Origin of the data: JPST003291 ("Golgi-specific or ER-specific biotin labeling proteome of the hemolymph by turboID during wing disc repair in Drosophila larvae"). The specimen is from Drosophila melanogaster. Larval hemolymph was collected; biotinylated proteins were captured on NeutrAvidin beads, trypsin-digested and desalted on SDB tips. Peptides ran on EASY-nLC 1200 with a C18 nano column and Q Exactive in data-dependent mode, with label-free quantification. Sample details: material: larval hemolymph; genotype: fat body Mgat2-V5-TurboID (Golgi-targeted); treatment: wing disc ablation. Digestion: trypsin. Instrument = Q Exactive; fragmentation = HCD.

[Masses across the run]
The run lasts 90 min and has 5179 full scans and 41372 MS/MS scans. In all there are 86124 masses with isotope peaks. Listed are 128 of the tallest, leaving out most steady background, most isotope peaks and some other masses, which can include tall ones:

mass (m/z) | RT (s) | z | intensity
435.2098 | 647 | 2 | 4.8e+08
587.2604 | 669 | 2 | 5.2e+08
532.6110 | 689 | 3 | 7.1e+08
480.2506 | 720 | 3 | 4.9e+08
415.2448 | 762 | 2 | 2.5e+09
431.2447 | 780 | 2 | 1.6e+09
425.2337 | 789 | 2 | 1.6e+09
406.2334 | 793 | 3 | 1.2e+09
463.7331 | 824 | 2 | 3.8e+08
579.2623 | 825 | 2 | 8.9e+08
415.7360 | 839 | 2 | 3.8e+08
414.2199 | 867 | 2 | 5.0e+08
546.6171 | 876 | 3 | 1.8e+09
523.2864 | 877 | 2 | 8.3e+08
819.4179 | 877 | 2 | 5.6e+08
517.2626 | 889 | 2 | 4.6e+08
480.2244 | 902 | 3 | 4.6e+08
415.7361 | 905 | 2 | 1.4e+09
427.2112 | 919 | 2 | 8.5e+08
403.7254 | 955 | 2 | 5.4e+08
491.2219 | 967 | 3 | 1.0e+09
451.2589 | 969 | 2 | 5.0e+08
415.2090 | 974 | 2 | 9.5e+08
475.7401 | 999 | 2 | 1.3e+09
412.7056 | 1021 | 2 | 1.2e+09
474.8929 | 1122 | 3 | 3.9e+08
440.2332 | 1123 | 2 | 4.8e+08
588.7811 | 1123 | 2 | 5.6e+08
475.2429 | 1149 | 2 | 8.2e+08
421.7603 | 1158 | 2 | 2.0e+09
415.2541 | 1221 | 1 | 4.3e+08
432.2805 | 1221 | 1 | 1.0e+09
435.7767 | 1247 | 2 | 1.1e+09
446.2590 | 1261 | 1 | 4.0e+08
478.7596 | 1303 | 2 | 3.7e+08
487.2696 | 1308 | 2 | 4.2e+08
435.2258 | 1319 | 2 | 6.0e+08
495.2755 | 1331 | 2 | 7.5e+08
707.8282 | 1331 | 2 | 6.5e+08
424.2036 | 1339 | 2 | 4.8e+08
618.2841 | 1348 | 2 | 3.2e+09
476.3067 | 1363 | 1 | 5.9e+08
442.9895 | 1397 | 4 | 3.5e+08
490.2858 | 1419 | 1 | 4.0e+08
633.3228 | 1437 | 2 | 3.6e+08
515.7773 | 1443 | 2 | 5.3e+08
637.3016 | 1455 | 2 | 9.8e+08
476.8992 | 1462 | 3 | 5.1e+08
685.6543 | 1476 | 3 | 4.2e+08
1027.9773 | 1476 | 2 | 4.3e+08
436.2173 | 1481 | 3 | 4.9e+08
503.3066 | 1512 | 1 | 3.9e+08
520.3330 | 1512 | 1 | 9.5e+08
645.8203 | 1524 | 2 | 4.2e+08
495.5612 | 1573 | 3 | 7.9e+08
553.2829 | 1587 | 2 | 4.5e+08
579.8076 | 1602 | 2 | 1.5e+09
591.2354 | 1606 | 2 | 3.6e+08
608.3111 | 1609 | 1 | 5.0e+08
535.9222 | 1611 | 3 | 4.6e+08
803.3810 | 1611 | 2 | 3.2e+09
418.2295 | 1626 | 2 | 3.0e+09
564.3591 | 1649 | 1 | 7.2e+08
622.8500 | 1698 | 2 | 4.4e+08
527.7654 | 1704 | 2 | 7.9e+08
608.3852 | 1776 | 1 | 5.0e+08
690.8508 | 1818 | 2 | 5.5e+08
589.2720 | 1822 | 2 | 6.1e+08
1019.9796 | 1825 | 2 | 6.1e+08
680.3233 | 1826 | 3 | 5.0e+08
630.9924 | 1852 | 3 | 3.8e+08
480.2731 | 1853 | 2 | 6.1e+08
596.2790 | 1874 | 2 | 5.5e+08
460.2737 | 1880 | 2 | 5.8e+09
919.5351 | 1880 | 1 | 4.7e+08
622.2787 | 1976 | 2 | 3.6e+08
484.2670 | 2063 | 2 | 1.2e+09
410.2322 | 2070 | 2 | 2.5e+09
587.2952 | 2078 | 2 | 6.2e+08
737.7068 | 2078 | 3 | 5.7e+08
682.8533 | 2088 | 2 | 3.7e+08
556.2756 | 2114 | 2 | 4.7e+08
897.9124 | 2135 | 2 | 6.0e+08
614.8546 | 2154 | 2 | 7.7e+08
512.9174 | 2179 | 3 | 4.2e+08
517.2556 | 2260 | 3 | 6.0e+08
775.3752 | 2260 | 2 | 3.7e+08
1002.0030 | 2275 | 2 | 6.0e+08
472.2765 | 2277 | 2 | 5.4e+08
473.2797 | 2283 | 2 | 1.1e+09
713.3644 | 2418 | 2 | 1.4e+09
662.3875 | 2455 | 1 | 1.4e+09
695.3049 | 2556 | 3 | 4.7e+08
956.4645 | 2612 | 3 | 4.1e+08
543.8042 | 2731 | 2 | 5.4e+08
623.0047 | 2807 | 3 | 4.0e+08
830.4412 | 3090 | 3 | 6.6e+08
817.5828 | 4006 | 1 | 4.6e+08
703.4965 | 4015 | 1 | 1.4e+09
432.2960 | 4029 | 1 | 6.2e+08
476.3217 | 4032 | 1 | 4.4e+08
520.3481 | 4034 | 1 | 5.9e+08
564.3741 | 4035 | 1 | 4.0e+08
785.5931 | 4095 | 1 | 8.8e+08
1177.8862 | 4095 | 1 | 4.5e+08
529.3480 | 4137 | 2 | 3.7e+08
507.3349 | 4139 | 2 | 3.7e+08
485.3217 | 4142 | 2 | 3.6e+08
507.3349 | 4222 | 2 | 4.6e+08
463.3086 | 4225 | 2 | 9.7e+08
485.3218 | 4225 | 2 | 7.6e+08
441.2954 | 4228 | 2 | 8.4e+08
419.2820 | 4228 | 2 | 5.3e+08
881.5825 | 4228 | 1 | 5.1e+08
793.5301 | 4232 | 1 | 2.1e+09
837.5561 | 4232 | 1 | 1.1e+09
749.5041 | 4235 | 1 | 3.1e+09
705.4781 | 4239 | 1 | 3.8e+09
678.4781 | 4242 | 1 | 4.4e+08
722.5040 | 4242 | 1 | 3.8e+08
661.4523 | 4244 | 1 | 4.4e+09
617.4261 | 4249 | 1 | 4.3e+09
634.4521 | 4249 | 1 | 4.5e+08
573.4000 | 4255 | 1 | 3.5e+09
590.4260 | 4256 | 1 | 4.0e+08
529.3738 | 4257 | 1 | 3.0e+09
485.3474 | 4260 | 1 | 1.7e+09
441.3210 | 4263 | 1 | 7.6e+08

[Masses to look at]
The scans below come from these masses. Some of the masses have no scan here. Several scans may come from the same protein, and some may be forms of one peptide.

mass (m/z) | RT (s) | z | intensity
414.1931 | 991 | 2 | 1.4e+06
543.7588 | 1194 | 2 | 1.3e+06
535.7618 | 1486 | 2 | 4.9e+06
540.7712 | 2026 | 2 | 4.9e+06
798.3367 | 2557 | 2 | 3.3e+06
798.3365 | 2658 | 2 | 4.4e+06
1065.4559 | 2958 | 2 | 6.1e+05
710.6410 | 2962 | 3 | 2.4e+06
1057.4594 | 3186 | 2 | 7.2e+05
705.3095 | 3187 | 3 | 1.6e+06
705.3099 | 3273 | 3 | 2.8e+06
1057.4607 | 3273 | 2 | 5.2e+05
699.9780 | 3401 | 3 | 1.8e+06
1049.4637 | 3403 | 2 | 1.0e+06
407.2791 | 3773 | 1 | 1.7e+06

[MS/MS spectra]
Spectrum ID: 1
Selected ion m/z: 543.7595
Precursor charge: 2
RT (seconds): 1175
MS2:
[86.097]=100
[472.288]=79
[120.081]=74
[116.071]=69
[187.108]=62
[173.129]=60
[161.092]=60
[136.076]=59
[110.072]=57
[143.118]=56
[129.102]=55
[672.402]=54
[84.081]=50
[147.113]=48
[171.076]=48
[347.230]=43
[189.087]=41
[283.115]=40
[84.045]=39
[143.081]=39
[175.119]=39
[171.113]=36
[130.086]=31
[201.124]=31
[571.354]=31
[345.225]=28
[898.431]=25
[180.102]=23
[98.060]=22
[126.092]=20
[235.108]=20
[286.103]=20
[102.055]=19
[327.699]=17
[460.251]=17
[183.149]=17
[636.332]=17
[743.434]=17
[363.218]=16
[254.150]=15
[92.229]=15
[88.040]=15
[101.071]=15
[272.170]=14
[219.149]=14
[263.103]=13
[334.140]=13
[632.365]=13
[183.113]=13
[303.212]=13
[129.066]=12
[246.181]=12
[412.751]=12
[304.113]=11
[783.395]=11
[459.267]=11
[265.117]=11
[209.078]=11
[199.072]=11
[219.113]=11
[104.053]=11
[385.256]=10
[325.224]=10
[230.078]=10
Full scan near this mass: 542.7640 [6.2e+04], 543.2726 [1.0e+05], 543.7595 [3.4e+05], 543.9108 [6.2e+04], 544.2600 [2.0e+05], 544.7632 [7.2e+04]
Suggested sequence: STDFAW[Dioxidation]TVK (0.90)
Protein: Larval serum protein 1 alpha chain (Lsp1alpha, P11995)
Labelled peaks:
imm. F	120.08
a2	161.09
y1-H2O	129.10
imm. K-NH3	84.08
y1	147.11
b2-H2O	171.08
y3	347.23
b2	189.09
y1-NH3	130.09
y7	898.43
b3-H2O	286.10
y5	636.33
imm. D	88.04
internal-DFA	334.14
y2	246.18
b3	304.11
y6	783.40

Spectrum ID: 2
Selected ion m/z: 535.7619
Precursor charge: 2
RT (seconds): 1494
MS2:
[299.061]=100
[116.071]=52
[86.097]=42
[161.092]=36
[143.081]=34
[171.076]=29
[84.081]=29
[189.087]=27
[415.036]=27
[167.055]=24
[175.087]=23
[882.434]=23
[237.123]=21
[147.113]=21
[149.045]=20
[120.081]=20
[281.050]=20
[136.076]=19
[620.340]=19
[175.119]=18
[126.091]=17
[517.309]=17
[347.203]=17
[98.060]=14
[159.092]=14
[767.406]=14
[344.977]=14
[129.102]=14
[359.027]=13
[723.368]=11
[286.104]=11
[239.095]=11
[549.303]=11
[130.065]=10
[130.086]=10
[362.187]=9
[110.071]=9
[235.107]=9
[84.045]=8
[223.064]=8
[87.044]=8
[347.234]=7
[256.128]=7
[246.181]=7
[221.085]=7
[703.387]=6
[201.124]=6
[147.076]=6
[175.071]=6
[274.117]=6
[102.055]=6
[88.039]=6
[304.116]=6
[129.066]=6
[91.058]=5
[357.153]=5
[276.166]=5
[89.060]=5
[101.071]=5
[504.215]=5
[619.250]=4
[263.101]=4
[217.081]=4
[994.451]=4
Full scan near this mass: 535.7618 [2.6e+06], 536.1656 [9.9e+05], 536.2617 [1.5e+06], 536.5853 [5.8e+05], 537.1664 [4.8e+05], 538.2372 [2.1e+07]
Against scan 1, this peptide measures about 16.00 Da lighter. Shared peaks include scan 1's b2, b3, y1 and y2. Moved by the same mass: scan 1's y5 to 620.34, y6 to 767.41, y7 to 882.43.
Suggested sequence: STDFAW[Oxidation]TVK (0.75)
Protein: Larval serum protein 1 alpha chain (Lsp1alpha, P11995), if the peptide is right
Labelled peaks:
a2	161.09
b2-H2O	171.08
imm. K-NH3	84.08
b2	189.09
y7	882.43
y1	147.11
imm. F	120.08
y5	620.34
imm. W	159.09
y6	767.41
y1-H2O	129.10
b3-H2O	286.10
y4	549.30
y1-NH3	130.09
y2	246.18
imm. D	88.04
b3	304.12

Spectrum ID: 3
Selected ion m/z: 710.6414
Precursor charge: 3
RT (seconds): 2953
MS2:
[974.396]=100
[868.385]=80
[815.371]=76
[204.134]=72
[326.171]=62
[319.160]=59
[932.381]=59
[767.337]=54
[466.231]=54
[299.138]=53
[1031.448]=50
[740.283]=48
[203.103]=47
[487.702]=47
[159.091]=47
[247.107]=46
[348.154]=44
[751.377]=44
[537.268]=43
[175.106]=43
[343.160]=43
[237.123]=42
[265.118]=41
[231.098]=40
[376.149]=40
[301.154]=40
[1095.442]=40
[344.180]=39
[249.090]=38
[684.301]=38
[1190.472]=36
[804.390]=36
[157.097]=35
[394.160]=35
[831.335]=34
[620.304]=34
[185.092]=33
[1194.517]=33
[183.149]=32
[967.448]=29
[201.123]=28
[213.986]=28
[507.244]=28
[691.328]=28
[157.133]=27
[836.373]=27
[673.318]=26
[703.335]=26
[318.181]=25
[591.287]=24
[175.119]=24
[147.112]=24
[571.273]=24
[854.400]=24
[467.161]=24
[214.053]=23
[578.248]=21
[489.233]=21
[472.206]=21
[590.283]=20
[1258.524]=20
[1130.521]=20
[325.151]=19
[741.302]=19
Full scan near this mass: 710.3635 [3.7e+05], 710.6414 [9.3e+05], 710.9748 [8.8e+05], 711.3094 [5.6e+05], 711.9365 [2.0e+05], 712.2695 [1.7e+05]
Suggested sequence: TTYTELYYYTM[Oxidation]M[Oxidation]AFDGK (0.99)
Protein: Larval serum protein 1 alpha chain (Lsp1alpha, P11995) (or a close relative)
Labelled peaks:
y8-CH4SO	868.39
y2	204.13
internal-TEL-H2O	326.17
y3	319.16
y8	932.38
y7-CH4SO	767.34
y4	466.23
y9-CH4SO	1031.45
b2	203.10
b3-H2O	348.15
y5	537.27
a2	175.11
internal-YTE-H2O	376.15
y3-H2O	301.15
y9	1095.44
internal-TEL	344.18
y6	684.30
internal-YTE	394.16
y7	831.34
y6-CH4SO	620.30
b2-H2O	185.09
y10-CH4SO	1194.52
internal-YTEL	507.24
b6-H2O	691.33
y1	147.11
b7-H2O	854.40
internal-TM[Oxidation]M[Oxidation]A	467.16
b5-H2O	578.25
y10	1258.52

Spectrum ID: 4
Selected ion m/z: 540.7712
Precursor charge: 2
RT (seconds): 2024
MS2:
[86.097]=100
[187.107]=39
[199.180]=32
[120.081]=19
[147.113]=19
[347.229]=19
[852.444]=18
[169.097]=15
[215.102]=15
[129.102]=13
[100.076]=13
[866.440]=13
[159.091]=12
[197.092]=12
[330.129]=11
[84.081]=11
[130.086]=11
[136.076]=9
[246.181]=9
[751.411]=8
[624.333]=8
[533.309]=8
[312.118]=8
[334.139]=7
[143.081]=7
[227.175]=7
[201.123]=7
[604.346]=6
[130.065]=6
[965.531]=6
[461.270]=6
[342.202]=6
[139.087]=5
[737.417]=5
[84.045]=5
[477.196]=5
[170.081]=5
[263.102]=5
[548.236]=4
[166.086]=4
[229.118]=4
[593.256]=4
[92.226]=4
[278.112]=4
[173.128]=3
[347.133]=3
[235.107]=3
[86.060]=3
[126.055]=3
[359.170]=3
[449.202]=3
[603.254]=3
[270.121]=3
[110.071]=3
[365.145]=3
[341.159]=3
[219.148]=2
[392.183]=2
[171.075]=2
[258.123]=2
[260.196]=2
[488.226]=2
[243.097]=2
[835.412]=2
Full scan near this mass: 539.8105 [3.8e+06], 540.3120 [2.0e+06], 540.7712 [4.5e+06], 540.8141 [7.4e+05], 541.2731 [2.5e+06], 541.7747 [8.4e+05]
Compared with scan 1, this peptide measures about 5.98 Da lighter. Recurring here: scan 1's y1, y2 and y3.
Suggested sequence: [Delta:H(2)C(2)]-STDFAWTVK (0.85)
Protein: Larval serum protein 1 alpha chain (Lsp1alpha, P11995)
Labelled peaks:
a2	187.11
imm. F	120.08
y1	147.11
y3	347.23
b2	215.10
y1-H2O	129.10
y7	866.44
imm. W	159.09
b2-H2O	197.09
b3	330.13
imm. K-NH3	84.08
y1-NH3	130.09
y2	246.18
y6	751.41
y4	533.31
b3-H2O	312.12
internal-DFA	334.14
y5	604.35
b4	477.20
b5	548.24
a1	86.06
internal-AWT	359.17
a4	449.20
internal-AWT-H2O	341.16

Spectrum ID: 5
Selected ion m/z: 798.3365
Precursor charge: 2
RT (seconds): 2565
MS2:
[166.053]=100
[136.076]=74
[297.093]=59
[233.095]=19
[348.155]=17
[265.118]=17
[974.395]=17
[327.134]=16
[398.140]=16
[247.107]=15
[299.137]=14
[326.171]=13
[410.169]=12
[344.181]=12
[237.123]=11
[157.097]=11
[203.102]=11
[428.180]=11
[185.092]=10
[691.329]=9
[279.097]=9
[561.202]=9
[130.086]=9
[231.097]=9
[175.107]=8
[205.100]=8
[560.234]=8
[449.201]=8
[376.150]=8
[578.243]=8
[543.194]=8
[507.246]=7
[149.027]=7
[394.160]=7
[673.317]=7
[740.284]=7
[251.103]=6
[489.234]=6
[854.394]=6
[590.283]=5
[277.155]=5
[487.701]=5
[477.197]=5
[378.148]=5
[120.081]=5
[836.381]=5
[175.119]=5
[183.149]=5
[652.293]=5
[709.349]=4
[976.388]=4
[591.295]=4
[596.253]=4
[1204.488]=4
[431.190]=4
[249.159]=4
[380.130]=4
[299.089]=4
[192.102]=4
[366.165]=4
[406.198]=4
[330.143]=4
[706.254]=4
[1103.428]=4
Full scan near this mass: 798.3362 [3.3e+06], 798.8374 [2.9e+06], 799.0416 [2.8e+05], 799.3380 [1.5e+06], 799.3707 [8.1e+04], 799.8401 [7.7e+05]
Against scan 3, this peptide measures about 534.24 Da lighter. Recurring here: scan 3's b2. Moved by the same mass: that scan's y7 to 297.09 (y2 here), y8 to 398.14 (y3 here), y9 to 561.20 (y4 here).
Suggested sequence: TTYTELYYYTMM[Oxidation] (0.99)
Protein: Larval serum protein 1 alpha chain (Lsp1alpha, P11995) (or a close relative)
Labelled peaks:
y1	166.05
imm. Y	136.08
y2	297.09
y2-CH4SO	233.10
b3-H2O	348.16
internal-TY	265.12
internal-YY	327.13
y3	398.14
internal-TY-H2O	247.11
internal-YY-CO	299.14
internal-TEL-H2O	326.17
internal-YYT-H2O	410.17
internal-TEL	344.18
internal-TY-CO	237.12
b2	203.10
internal-YYT	428.18
b2-H2O	185.09
b6-H2O	691.33
y4	561.20
internal-TE	231.10
a2	175.11
b4-H2O	449.20
internal-YTE-H2O	376.15
b5-H2O	578.24
y4-H2O	543.19
internal-YTEL	507.25
internal-YTE	394.16
b7-H2O	854.39
internal-LY	277.16
b5	596.25
internal-LY-CO	249.16
y3-H2O	380.13
b3	366.17
internal-ELY	406.20
y5-H2O	706.25

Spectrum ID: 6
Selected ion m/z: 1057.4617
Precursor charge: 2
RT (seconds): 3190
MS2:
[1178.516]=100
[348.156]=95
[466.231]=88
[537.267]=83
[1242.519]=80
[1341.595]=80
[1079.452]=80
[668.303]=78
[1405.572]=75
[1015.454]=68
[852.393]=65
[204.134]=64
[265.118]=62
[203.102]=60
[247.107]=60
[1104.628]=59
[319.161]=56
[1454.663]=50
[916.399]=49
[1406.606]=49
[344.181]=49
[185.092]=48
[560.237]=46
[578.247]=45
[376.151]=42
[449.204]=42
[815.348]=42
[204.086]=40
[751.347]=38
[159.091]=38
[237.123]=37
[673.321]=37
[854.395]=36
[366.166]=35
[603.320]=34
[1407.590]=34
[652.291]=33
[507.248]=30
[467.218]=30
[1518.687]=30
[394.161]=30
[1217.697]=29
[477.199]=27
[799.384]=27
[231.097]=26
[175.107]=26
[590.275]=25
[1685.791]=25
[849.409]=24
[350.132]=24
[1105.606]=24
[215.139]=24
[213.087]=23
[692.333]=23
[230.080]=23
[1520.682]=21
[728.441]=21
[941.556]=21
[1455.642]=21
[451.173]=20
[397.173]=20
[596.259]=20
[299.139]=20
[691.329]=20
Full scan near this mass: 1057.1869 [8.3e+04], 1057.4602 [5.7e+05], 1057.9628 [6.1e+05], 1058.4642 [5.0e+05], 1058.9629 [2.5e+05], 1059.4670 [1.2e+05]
Against scan 3, this peptide measures about 15.99 Da lighter. Recurring here: scan 3's b2, y2, y3, y4 and y5. Shifted by that mass: scan 3's y6 to 668.30, y7 to 815.35, y8 to 916.40, y9 to 1079.45, y10 to 1242.52.
Suggested sequence: TTYTELYYYTM[Oxidation]MAFDGK (0.90) / TTYTELYYYTMM[Oxidation]AFDGK (0.10)
Protein: Larval serum protein 1 alpha chain (Lsp1alpha, P11995) (or a close relative)
Labelled peaks (best match):
y10-CH4SO	1178.52
b3-H2O	348.16
y4	466.23
y5	537.27
y10	1242.52
y9	1079.45
y6	668.30
y11	1405.57
y9-CH4SO	1015.45
y8-CH4SO	852.39
y2	204.13
internal-TY	265.12
b2	203.10
internal-TY-H2O	247.11
y3	319.16
y12-CH4SO	1454.66
y8	916.40
internal-TEL	344.18
b2-H2O	185.09
b5-H2O	578.25
internal-YTE-H2O	376.15
b4-H2O	449.20
y7	815.35
y7-CH4SO	751.35
internal-TY-CO	237.12
b7-H2O	854.40
b3	366.17
internal-YTEL	507.25
b4	467.22
y12	1518.69
internal-YTE	394.16
internal-TE	231.10
a2	175.11
internal-TE-H2O	213.09
b5	596.26
b6-H2O	691.33

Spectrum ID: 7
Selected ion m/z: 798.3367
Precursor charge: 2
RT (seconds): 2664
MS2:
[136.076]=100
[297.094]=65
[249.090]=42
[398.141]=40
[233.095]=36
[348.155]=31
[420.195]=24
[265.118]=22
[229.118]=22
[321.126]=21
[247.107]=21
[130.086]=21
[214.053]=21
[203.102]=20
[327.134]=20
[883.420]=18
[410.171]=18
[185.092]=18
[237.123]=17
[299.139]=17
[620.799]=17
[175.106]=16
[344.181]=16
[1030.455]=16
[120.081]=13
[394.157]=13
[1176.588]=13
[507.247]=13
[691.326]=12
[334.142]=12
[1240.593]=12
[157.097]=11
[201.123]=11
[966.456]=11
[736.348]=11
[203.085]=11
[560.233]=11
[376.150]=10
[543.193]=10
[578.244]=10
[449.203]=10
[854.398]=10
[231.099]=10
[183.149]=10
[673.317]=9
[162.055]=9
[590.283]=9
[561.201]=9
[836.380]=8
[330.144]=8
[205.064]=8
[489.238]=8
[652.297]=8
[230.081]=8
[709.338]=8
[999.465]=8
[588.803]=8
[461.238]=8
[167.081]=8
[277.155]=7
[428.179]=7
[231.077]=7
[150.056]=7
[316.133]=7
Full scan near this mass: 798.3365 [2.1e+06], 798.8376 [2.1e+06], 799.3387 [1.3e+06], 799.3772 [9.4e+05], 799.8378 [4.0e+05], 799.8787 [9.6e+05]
The same precursor as scan 5, but 2 min later. A modification may sit on another residue here, which would move the fragments between the two sites. The peaks in common include scan 5's b2, y2, y3 and y4.
Suggested sequence: TTYTELYYYTM[Oxidation]M (0.80) / TTYTELYYYTMM[Oxidation] (0.15)
Protein: Larval serum protein 1 alpha chain (Lsp1alpha, P11995) (or a close relative)
Labelled peaks (best match):
imm. Y	136.08
y2	297.09
y3	398.14
y2-CH4SO	233.10
b3-H2O	348.16
b2	203.10
internal-YYT-H2O	410.17
b2-H2O	185.09
a2	175.11
internal-TEL	344.18
internal-YTE	394.16
internal-YTEL	507.25
b6-H2O	691.33
y3-CH4SO	334.14
internal-YTE-H2O	376.15
y4-H2O	543.19
b5-H2O	578.24
b4-H2O	449.20
b7-H2O	854.40
y4	561.20
b6	709.34
internal-YYT	428.18
y1	150.06

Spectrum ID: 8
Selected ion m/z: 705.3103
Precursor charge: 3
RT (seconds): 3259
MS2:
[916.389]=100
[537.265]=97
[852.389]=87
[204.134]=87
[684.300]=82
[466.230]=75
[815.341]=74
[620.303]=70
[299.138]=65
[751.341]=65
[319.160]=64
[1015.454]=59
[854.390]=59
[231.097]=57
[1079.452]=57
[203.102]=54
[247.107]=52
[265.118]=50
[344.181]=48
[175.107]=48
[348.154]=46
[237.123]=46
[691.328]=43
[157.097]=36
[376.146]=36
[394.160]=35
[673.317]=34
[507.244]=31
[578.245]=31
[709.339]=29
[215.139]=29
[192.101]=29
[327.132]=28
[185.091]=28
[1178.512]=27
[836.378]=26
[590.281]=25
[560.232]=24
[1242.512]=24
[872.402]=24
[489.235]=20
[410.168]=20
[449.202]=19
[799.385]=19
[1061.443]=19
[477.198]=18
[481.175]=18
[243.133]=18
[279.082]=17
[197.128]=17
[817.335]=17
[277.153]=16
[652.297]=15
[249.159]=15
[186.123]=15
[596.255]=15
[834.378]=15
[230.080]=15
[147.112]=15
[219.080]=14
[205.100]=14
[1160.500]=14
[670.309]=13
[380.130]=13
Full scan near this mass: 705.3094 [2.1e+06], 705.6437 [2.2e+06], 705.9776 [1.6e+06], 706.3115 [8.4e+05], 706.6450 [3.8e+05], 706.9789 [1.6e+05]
The same neutral mass as scan 6, in a different charge state. A modification may sit on another residue here, which would move the fragments between the two sites. Shared peaks include that scan's y2, y3, y4, y5, y7, y8, y9 and y10.
Suggested sequence: TTYTELYYYTMM[Oxidation]AFDGK (0.98)
Protein: Larval serum protein 1 alpha chain (Lsp1alpha, P11995) (or a close relative)
Labelled peaks:
y8	916.39
y5	537.27
y8-CH4SO	852.39
y2	204.13
y6	684.30
y4	466.23
y7	815.34
y6-CH4SO	620.30
internal-YY-CO	299.14
y7-CH4SO	751.34
y3	319.16
y9-CH4SO	1015.45
b7-H2O	854.39
internal-TE	231.10
y9	1079.45
b2	203.10
internal-TY-H2O	247.11
internal-TY	265.12
internal-TEL	344.18
a2	175.11
b3-H2O	348.15
internal-TY-CO	237.12
b6-H2O	691.33
internal-YTE-H2O	376.15
internal-YTE	394.16
internal-YTEL	507.24
b5-H2O	578.25
b6	709.34
internal-EL-CO	215.14
internal-YY	327.13
b2-H2O	185.09
y10-CH4SO	1178.51
y10	1242.51
b7	872.40
b4-H2O	449.20
y9-H2O	1061.44
internal-M[Oxidation]AFD	481.18
internal-EL	243.13
internal-MM[Oxidation]	279.08
internal-LY	277.15
internal-LY-CO	249.16
y2-H2O	186.12
b5	596.26
y1	147.11
internal-M[Oxidation]A	219.08
internal-TMM[Oxidation]	380.13

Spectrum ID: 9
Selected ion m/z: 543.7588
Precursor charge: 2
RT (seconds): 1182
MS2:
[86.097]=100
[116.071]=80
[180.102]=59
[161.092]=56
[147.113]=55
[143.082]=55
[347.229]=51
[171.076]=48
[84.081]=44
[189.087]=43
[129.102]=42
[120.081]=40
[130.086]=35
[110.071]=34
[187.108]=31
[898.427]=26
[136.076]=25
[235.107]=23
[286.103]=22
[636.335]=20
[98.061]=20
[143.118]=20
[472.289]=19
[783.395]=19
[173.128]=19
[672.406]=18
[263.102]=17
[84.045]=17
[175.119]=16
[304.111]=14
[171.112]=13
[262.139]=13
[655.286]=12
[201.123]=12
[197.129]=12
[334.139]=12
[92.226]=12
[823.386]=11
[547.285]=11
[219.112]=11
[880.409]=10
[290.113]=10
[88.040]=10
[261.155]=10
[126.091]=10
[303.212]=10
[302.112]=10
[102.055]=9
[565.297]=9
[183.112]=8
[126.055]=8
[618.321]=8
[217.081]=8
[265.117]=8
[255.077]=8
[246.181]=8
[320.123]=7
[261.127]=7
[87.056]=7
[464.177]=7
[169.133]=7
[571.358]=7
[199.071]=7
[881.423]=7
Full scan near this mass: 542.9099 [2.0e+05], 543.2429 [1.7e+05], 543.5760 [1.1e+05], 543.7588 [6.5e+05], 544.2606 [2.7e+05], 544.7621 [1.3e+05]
The same precursor as scan 1 and at about the same time. The peaks in common include that scan's b2, b3, y1, y2, y3, y5, y6 and y7.
Suggested sequence: STDFAW[Dioxidation]TVK (0.90)
Protein: Larval serum protein 1 alpha chain (Lsp1alpha, P11995)
Labelled peaks:
a2	161.09
y1	147.11
y3	347.23
b2-H2O	171.08
imm. K-NH3	84.08
b2	189.09
y1-H2O	129.10
imm. F	120.08
y1-NH3	130.09
y7	898.43
b3-H2O	286.10
y5	636.34
y6	783.40
b3	304.11
internal-DFA	334.14
y4-H2O	547.29
y7-H2O	880.41
imm. D	88.04
y4	565.30
y5-H2O	618.32
y2	246.18

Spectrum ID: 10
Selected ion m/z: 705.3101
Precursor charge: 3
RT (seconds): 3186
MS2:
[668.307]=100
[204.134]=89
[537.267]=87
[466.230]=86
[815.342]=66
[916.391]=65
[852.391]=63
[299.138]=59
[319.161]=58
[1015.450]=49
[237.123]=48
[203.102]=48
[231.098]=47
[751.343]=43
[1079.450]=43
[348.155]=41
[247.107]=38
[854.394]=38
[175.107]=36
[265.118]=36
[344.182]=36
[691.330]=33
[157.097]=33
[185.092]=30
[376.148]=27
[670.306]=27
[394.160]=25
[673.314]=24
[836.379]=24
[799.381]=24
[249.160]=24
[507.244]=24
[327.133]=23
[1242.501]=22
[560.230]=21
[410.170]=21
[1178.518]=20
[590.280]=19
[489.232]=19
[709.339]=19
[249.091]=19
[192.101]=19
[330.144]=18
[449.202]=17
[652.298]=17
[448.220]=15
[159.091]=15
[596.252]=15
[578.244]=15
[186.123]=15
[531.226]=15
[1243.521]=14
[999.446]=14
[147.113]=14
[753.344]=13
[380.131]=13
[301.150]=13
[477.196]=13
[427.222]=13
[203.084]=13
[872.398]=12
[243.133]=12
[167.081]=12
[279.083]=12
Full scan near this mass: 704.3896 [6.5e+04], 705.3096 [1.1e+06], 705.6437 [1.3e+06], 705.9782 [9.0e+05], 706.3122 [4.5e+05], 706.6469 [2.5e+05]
Same neutral mass as scan 6, at another charge and at about the same time. Recurring here: that scan's y3, y4, y5, y6, y7, y8, y9 and y10.
Suggested sequence: TTYTELYYYTM[Oxidation]MAFDGK (0.98)
Protein: Larval serum protein 1 alpha chain (Lsp1alpha, P11995) (or a close relative)
Labelled peaks:
y6	668.31
y2	204.13
y5	537.27
y4	466.23
y7	815.34
y8	916.39
y8-CH4SO	852.39
internal-YY-CO	299.14
y3	319.16
y9-CH4SO	1015.45
internal-TY-CO	237.12
b2	203.10
internal-TE	231.10
y7-CH4SO	751.34
y9	1079.45
b3-H2O	348.16
internal-TY-H2O	247.11
b7-H2O	854.39
a2	175.11
internal-TY	265.12
internal-TEL	344.18
b6-H2O	691.33
b2-H2O	185.09
internal-YTE-H2O	376.15
internal-YTE	394.16
internal-YTEL	507.24
internal-YY	327.13
y10	1242.50
y10-CH4SO	1178.52
b6	709.34
internal-TM[Oxidation]	249.09
b4-H2O	449.20
y4-H2O	448.22
b5	596.25
b5-H2O	578.24
y2-H2O	186.12
y9-H2O(2+)	531.23
y1	147.11
internal-TM[Oxidation]M	380.13
y3-H2O	301.15
internal-MA	203.08
b7	872.40
internal-EL	243.13
internal-M[Oxidation]M	279.08

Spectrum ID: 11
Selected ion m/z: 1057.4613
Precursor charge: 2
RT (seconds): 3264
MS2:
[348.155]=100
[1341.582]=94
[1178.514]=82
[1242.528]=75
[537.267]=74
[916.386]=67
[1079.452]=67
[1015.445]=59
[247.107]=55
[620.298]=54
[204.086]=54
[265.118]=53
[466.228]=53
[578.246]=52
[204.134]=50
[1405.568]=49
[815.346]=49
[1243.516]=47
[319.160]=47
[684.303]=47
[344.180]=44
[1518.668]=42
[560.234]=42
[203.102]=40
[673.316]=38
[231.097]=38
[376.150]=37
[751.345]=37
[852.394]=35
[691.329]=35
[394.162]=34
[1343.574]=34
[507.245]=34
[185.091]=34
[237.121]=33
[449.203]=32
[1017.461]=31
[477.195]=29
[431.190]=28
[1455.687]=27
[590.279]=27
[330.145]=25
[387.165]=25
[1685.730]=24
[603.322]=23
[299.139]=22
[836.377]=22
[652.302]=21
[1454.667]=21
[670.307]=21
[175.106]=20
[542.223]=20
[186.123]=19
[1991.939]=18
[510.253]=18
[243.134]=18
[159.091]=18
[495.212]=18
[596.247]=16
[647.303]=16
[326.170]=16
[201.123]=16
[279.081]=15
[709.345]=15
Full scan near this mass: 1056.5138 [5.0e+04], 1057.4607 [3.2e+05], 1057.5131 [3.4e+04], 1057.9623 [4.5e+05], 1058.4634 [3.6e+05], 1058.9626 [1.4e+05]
Same neutral mass as scan 10, at another charge. A modification may sit on another residue here, which would move the fragments between the two sites. Recurring here: scan 10's y2, y3, y4, y5, y7, y8, y9 and y10.
Suggested sequence: TTYTELYYYTMM[Oxidation]AFDGK (0.95)
Protein: Larval serum protein 1 alpha chain (Lsp1alpha, P11995) (or a close relative)
Labelled peaks:
b3-H2O	348.16
y11-CH4SO	1341.58
y10-CH4SO	1178.51
y10	1242.53
y5	537.27
y8	916.39
y9	1079.45
internal-TY-H2O	247.11
y6-CH4SO	620.30
internal-TY	265.12
y4	466.23
b5-H2O	578.25
y2	204.13
y11	1405.57
y7	815.35
y3	319.16
y6	684.30
internal-TEL	344.18
y12	1518.67
b2	203.10
internal-TE	231.10
internal-YTE-H2O	376.15
y7-CH4SO	751.35
y8-CH4SO	852.39
b6-H2O	691.33
internal-YTE	394.16
internal-YTEL	507.25
b2-H2O	185.09
internal-TY-CO	237.12
b4-H2O	449.20
b8-H2O	1017.46
y12-CH4SO	1454.67
a2	175.11
y2-H2O	186.12
internal-EL	243.13
b5	596.25
internal-TEL-H2O	326.17
internal-MM[Oxidation]	279.08
b6	709.35

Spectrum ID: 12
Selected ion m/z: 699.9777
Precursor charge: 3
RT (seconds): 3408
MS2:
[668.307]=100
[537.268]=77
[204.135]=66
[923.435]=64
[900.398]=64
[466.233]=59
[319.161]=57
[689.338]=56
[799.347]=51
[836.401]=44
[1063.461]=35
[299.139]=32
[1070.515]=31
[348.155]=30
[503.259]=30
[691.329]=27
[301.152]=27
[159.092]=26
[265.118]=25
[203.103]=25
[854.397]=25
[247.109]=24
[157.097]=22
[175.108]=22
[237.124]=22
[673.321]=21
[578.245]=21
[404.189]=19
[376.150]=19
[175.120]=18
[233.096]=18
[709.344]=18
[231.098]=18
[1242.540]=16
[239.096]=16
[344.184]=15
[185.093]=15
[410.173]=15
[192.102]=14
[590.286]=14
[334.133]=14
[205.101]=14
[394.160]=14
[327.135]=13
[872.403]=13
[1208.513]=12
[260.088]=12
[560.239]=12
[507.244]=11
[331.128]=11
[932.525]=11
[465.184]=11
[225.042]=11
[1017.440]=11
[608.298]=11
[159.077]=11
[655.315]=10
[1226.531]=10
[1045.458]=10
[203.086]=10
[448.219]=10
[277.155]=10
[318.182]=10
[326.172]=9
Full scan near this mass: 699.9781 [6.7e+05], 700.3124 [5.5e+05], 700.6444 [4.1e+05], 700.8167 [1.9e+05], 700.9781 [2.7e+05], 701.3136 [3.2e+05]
Against scan 11, this peptide measures about 16.00 Da lighter. Shared peaks include scan 11's b2, b6, y2, y3, y4 and y5. Shifted by that mass: scan 11's y6 to 668.31, y7 to 799.35, y8 to 900.40, y9 to 1063.46, y10 to 1226.53.
Suggested sequence: TTYTELYYYTMMAFDGK (0.99)
Protein: Larval serum protein 1 alpha chain (Lsp1alpha, P11995) (or a close relative)
Labelled peaks:
y6	668.31
y5	537.27
y2	204.14
y8	900.40
y4	466.23
y3	319.16
y7	799.35
y9	1063.46
internal-YY-CO	299.14
b3-H2O	348.16
b6-H2O	691.33
y3-H2O	301.15
internal-TY	265.12
b2	203.10
b7-H2O	854.40
internal-TY-H2O	247.11
a2	175.11
internal-TY-CO	237.12
b5-H2O	578.25
internal-YTE-H2O	376.15
internal-TM	233.10
b6	709.34
internal-TE	231.10
internal-TEL	344.18
b2-H2O	185.09
internal-TM-CO	205.10
internal-YTE	394.16
internal-YY	327.14
b7	872.40
y10-H2O	1208.51
internal-YTEL	507.24
internal-MAFD	465.18
y10	1226.53
y9-H2O	1045.46
internal-MA	203.09
y4-H2O	448.22
internal-LY	277.16
internal-TEL-H2O	326.17
Likely interfering peptide: ASGDFSFWVNDR [z=2] - b2 159.08, y1 175.12, b4 331.13, y3 404.19, y4 503.26, y5 689.34, y6 836.40, y7 923.44, y8 1070.52

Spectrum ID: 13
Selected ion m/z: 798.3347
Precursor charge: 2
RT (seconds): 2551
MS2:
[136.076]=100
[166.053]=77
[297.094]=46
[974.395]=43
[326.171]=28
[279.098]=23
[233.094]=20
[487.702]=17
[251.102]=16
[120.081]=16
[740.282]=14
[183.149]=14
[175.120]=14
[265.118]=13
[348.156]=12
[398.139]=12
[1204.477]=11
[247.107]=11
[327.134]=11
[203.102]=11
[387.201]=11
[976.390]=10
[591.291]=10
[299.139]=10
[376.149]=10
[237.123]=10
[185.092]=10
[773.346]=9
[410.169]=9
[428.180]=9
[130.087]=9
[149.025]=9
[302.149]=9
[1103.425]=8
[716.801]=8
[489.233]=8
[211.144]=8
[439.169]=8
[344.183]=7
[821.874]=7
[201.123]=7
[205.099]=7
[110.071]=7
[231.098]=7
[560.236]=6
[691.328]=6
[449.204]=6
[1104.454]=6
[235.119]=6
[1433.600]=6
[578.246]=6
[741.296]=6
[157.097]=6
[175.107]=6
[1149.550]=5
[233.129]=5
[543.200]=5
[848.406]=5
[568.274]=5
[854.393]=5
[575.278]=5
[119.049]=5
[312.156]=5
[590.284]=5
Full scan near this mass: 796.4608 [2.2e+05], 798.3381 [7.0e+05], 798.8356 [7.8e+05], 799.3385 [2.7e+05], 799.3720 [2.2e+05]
Same precursor as scan 5 and at about the same time. The peaks in common include scan 5's b2, y1, y2 and y3.
Suggested sequence: TTYTELYYYTMM[Oxidation] (0.75)
Protein: Larval serum protein 1 alpha chain (Lsp1alpha, P11995) (or a close relative), if the peptide is right
Labelled peaks:
imm. Y	136.08
y1	166.05
y2	297.09
internal-TEL-H2O	326.17
y2-CH4SO	233.09
b3-H2O	348.16
y3	398.14
b2	203.10
b2-H2O	185.09
internal-YYT-H2O	410.17
internal-YYT	428.18
internal-TEL	344.18
b6-H2O	691.33
b4-H2O	449.20
b5-H2O	578.25
a2	175.11
y4-H2O	543.20
b7-H2O	854.39

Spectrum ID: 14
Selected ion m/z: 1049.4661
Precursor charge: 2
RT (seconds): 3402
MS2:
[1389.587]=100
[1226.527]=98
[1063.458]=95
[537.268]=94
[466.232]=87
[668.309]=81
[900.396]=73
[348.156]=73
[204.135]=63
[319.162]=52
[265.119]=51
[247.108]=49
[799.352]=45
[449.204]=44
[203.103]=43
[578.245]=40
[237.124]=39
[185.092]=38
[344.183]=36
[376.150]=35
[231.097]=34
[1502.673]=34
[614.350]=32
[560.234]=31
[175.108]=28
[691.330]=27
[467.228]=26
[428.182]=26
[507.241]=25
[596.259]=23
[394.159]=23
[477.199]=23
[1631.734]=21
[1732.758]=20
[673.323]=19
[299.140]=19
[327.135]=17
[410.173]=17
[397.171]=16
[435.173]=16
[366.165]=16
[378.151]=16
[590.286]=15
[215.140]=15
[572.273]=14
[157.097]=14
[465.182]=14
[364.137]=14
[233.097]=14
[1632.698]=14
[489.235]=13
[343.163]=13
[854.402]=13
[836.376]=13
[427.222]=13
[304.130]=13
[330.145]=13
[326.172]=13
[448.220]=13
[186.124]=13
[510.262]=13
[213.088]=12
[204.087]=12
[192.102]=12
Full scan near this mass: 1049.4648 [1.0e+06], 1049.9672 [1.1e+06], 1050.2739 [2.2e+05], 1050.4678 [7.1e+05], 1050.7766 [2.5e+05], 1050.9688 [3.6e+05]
The same neutral mass as scan 12, at another charge and at about the same time. The peaks in common include that scan's y3, y4, y5, y6, y7, y8, y9 and y10.
Suggested sequence: TTYTELYYYTMMAFDGK (0.99)
Protein: Larval serum protein 1 alpha chain (Lsp1alpha, P11995) (or a close relative)
Labelled peaks:
y11	1389.59
y10	1226.53
y9	1063.46
y5	537.27
y4	466.23
y6	668.31
y8	900.40
b3-H2O	348.16
y2	204.14
y3	319.16
internal-TY	265.12
internal-TY-H2O	247.11
y7	799.35
b4-H2O	449.20
b2	203.10
b5-H2O	578.25
internal-TY-CO	237.12
b2-H2O	185.09
internal-TEL	344.18
internal-YTE-H2O	376.15
internal-TE	231.10
y12	1502.67
a2	175.11
b6-H2O	691.33
internal-YYT	428.18
b5	596.26
internal-YTE	394.16
y14	1732.76
internal-YY-CO	299.14
internal-YY	327.14
internal-YYT-H2O	410.17
internal-TMMA	435.17
b3	366.17
internal-MAFD	465.18
internal-TMM	364.14
internal-TM	233.10
b13	1632.70
b7-H2O	854.40
internal-TEL-H2O	326.17
y4-H2O	448.22
y2-H2O	186.12
internal-TE-H2O	213.09

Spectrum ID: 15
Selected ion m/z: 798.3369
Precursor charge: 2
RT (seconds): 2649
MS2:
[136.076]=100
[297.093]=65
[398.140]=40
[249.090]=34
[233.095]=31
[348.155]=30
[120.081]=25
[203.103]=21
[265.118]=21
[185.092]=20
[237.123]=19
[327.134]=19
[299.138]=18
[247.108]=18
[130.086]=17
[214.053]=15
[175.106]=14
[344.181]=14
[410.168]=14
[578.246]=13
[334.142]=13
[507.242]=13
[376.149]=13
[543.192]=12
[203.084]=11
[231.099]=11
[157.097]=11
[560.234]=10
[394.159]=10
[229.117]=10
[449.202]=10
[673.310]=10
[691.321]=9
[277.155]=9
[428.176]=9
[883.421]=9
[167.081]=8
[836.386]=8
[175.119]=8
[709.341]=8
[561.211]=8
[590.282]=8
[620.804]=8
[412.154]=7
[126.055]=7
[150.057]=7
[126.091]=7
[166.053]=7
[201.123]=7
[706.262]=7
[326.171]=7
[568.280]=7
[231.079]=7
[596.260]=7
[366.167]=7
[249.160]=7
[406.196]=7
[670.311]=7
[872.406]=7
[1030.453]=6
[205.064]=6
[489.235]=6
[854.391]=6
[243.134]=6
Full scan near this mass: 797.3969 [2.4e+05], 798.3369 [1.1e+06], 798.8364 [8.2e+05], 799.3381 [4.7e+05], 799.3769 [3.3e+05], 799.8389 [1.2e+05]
The same precursor as scan 5. Recurring here: scan 5's b2, b3, b5, y1, y2, y3 and y4.
Suggested sequence: TTYTELYYYTMM[Oxidation] (0.85) / TTYTELYYYTM[Oxidation]M (0.15)
Protein: Larval serum protein 1 alpha chain (Lsp1alpha, P11995) (or a close relative)
Labelled peaks (best match):
imm. Y	136.08
y2	297.09
y3	398.14
y2-CH4SO	233.10
b3-H2O	348.16
b2	203.10
internal-TY	265.12
b2-H2O	185.09
internal-TY-CO	237.12
internal-YY	327.13
internal-YY-CO	299.14
internal-TY-H2O	247.11
a2	175.11
internal-TEL	344.18
b5-H2O	578.25
y3-CH4SO	334.14
internal-YTEL	507.24
internal-YTE-H2O	376.15
y4-H2O	543.19
internal-TE	231.10
internal-YTE	394.16
b4-H2O	449.20
b6-H2O	691.32
internal-LY	277.16
b6	709.34
y4	561.21
y1	166.05
y5-H2O	706.26
internal-TEL-H2O	326.17
b5	596.26
b3	366.17
internal-LY-CO	249.16
internal-ELY	406.20
b7	872.41
b7-H2O	854.39
internal-EL	243.13

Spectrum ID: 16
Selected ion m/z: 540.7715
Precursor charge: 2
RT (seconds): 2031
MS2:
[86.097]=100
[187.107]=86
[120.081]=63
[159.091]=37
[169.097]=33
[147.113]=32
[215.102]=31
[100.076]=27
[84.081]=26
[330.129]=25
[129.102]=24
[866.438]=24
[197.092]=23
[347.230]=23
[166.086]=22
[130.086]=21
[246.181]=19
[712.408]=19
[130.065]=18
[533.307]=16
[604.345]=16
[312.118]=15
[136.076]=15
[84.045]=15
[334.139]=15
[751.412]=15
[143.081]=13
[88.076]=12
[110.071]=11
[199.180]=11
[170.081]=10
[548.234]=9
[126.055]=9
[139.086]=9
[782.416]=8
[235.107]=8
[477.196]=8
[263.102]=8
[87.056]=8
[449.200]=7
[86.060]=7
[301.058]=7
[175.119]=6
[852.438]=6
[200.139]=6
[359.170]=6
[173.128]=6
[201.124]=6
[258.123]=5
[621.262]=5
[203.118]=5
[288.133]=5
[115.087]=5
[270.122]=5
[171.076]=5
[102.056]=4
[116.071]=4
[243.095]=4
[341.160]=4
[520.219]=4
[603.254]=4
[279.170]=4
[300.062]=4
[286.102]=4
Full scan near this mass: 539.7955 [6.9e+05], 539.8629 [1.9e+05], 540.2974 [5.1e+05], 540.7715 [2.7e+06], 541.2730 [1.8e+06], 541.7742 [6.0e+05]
The same precursor as scan 4 and at about the same time. The peaks in common include scan 4's b5, y1, y2, y3, y4, y5, y6 and y7.
Suggested sequence: [Delta:H(2)C(2)]-STDFAWTVK (0.90)
Protein: Larval serum protein 1 alpha chain (Lsp1alpha, P11995)
Labelled peaks:
a2	187.11
imm. F	120.08
imm. W	159.09
y1	147.11
b2	215.10
imm. K-NH3	84.08
b3	330.13
y1-H2O	129.10
y7	866.44
b2-H2O	197.09
y3	347.23
y1-NH3	130.09
y2	246.18
y4	533.31
y5	604.35
b3-H2O	312.12
internal-DFA	334.14
y6	751.41
b5	548.23
internal-DF-CO	235.11
b4	477.20
internal-DF	263.10
a4	449.20
a1	86.06
internal-AWT	359.17
internal-TV-CO	173.13
internal-TV	201.12
internal-AW	258.12
internal-WT	288.13
internal-WT-H2O	270.12
internal-AWT-H2O	341.16
internal-DFAW	520.22

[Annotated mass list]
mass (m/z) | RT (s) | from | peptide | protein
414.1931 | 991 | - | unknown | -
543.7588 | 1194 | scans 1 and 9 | STDFAW[Dioxidation]TVK | Lsp1alpha
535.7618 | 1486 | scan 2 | STDFAW[Oxidation]TVK (uncertain) | Lsp1alpha, if the peptide is right
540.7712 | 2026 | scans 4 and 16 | [Delta:H(2)C(2)]-STDFAWTVK | Lsp1alpha
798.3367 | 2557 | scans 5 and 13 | TTYTELYYYTMM[Oxidation] | Lsp1alpha (or a close relative)
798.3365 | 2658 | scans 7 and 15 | TTYTELYYYTMM[Oxidation] (site uncertain) | Lsp1alpha (or a close relative)
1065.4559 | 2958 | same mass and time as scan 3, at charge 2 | TTYTELYYYTM[Oxidation]M[Oxidation]AFDGK | Lsp1alpha (or a close relative)
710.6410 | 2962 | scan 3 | TTYTELYYYTM[Oxidation]M[Oxidation]AFDGK | Lsp1alpha (or a close relative)
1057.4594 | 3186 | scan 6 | TTYTELYYYTM[Oxidation]MAFDGK (site uncertain) | Lsp1alpha (or a close relative)
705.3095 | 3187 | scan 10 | TTYTELYYYTM[Oxidation]MAFDGK | Lsp1alpha (or a close relative)
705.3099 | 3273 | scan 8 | TTYTELYYYTMM[Oxidation]AFDGK | Lsp1alpha (or a close relative)
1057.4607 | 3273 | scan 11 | TTYTELYYYTMM[Oxidation]AFDGK | Lsp1alpha (or a close relative)
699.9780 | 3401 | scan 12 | TTYTELYYYTMMAFDGK | Lsp1alpha (or a close relative)
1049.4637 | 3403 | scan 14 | TTYTELYYYTMMAFDGK | Lsp1alpha (or a close relative)
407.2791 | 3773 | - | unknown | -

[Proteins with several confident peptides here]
- Scans 1, 3, 4, 5, 6, 7, 8, 9, 10, 11, 12, 14, 15 and 16: 3 peptides of Larval serum protein 1 alpha chain (Lsp1alpha, P11995). These scans cover residues 658-666 and 669-685 of its 816 residues. 2 of the peptides could also come from a close relative. Scans 2 and 13 may belong here too.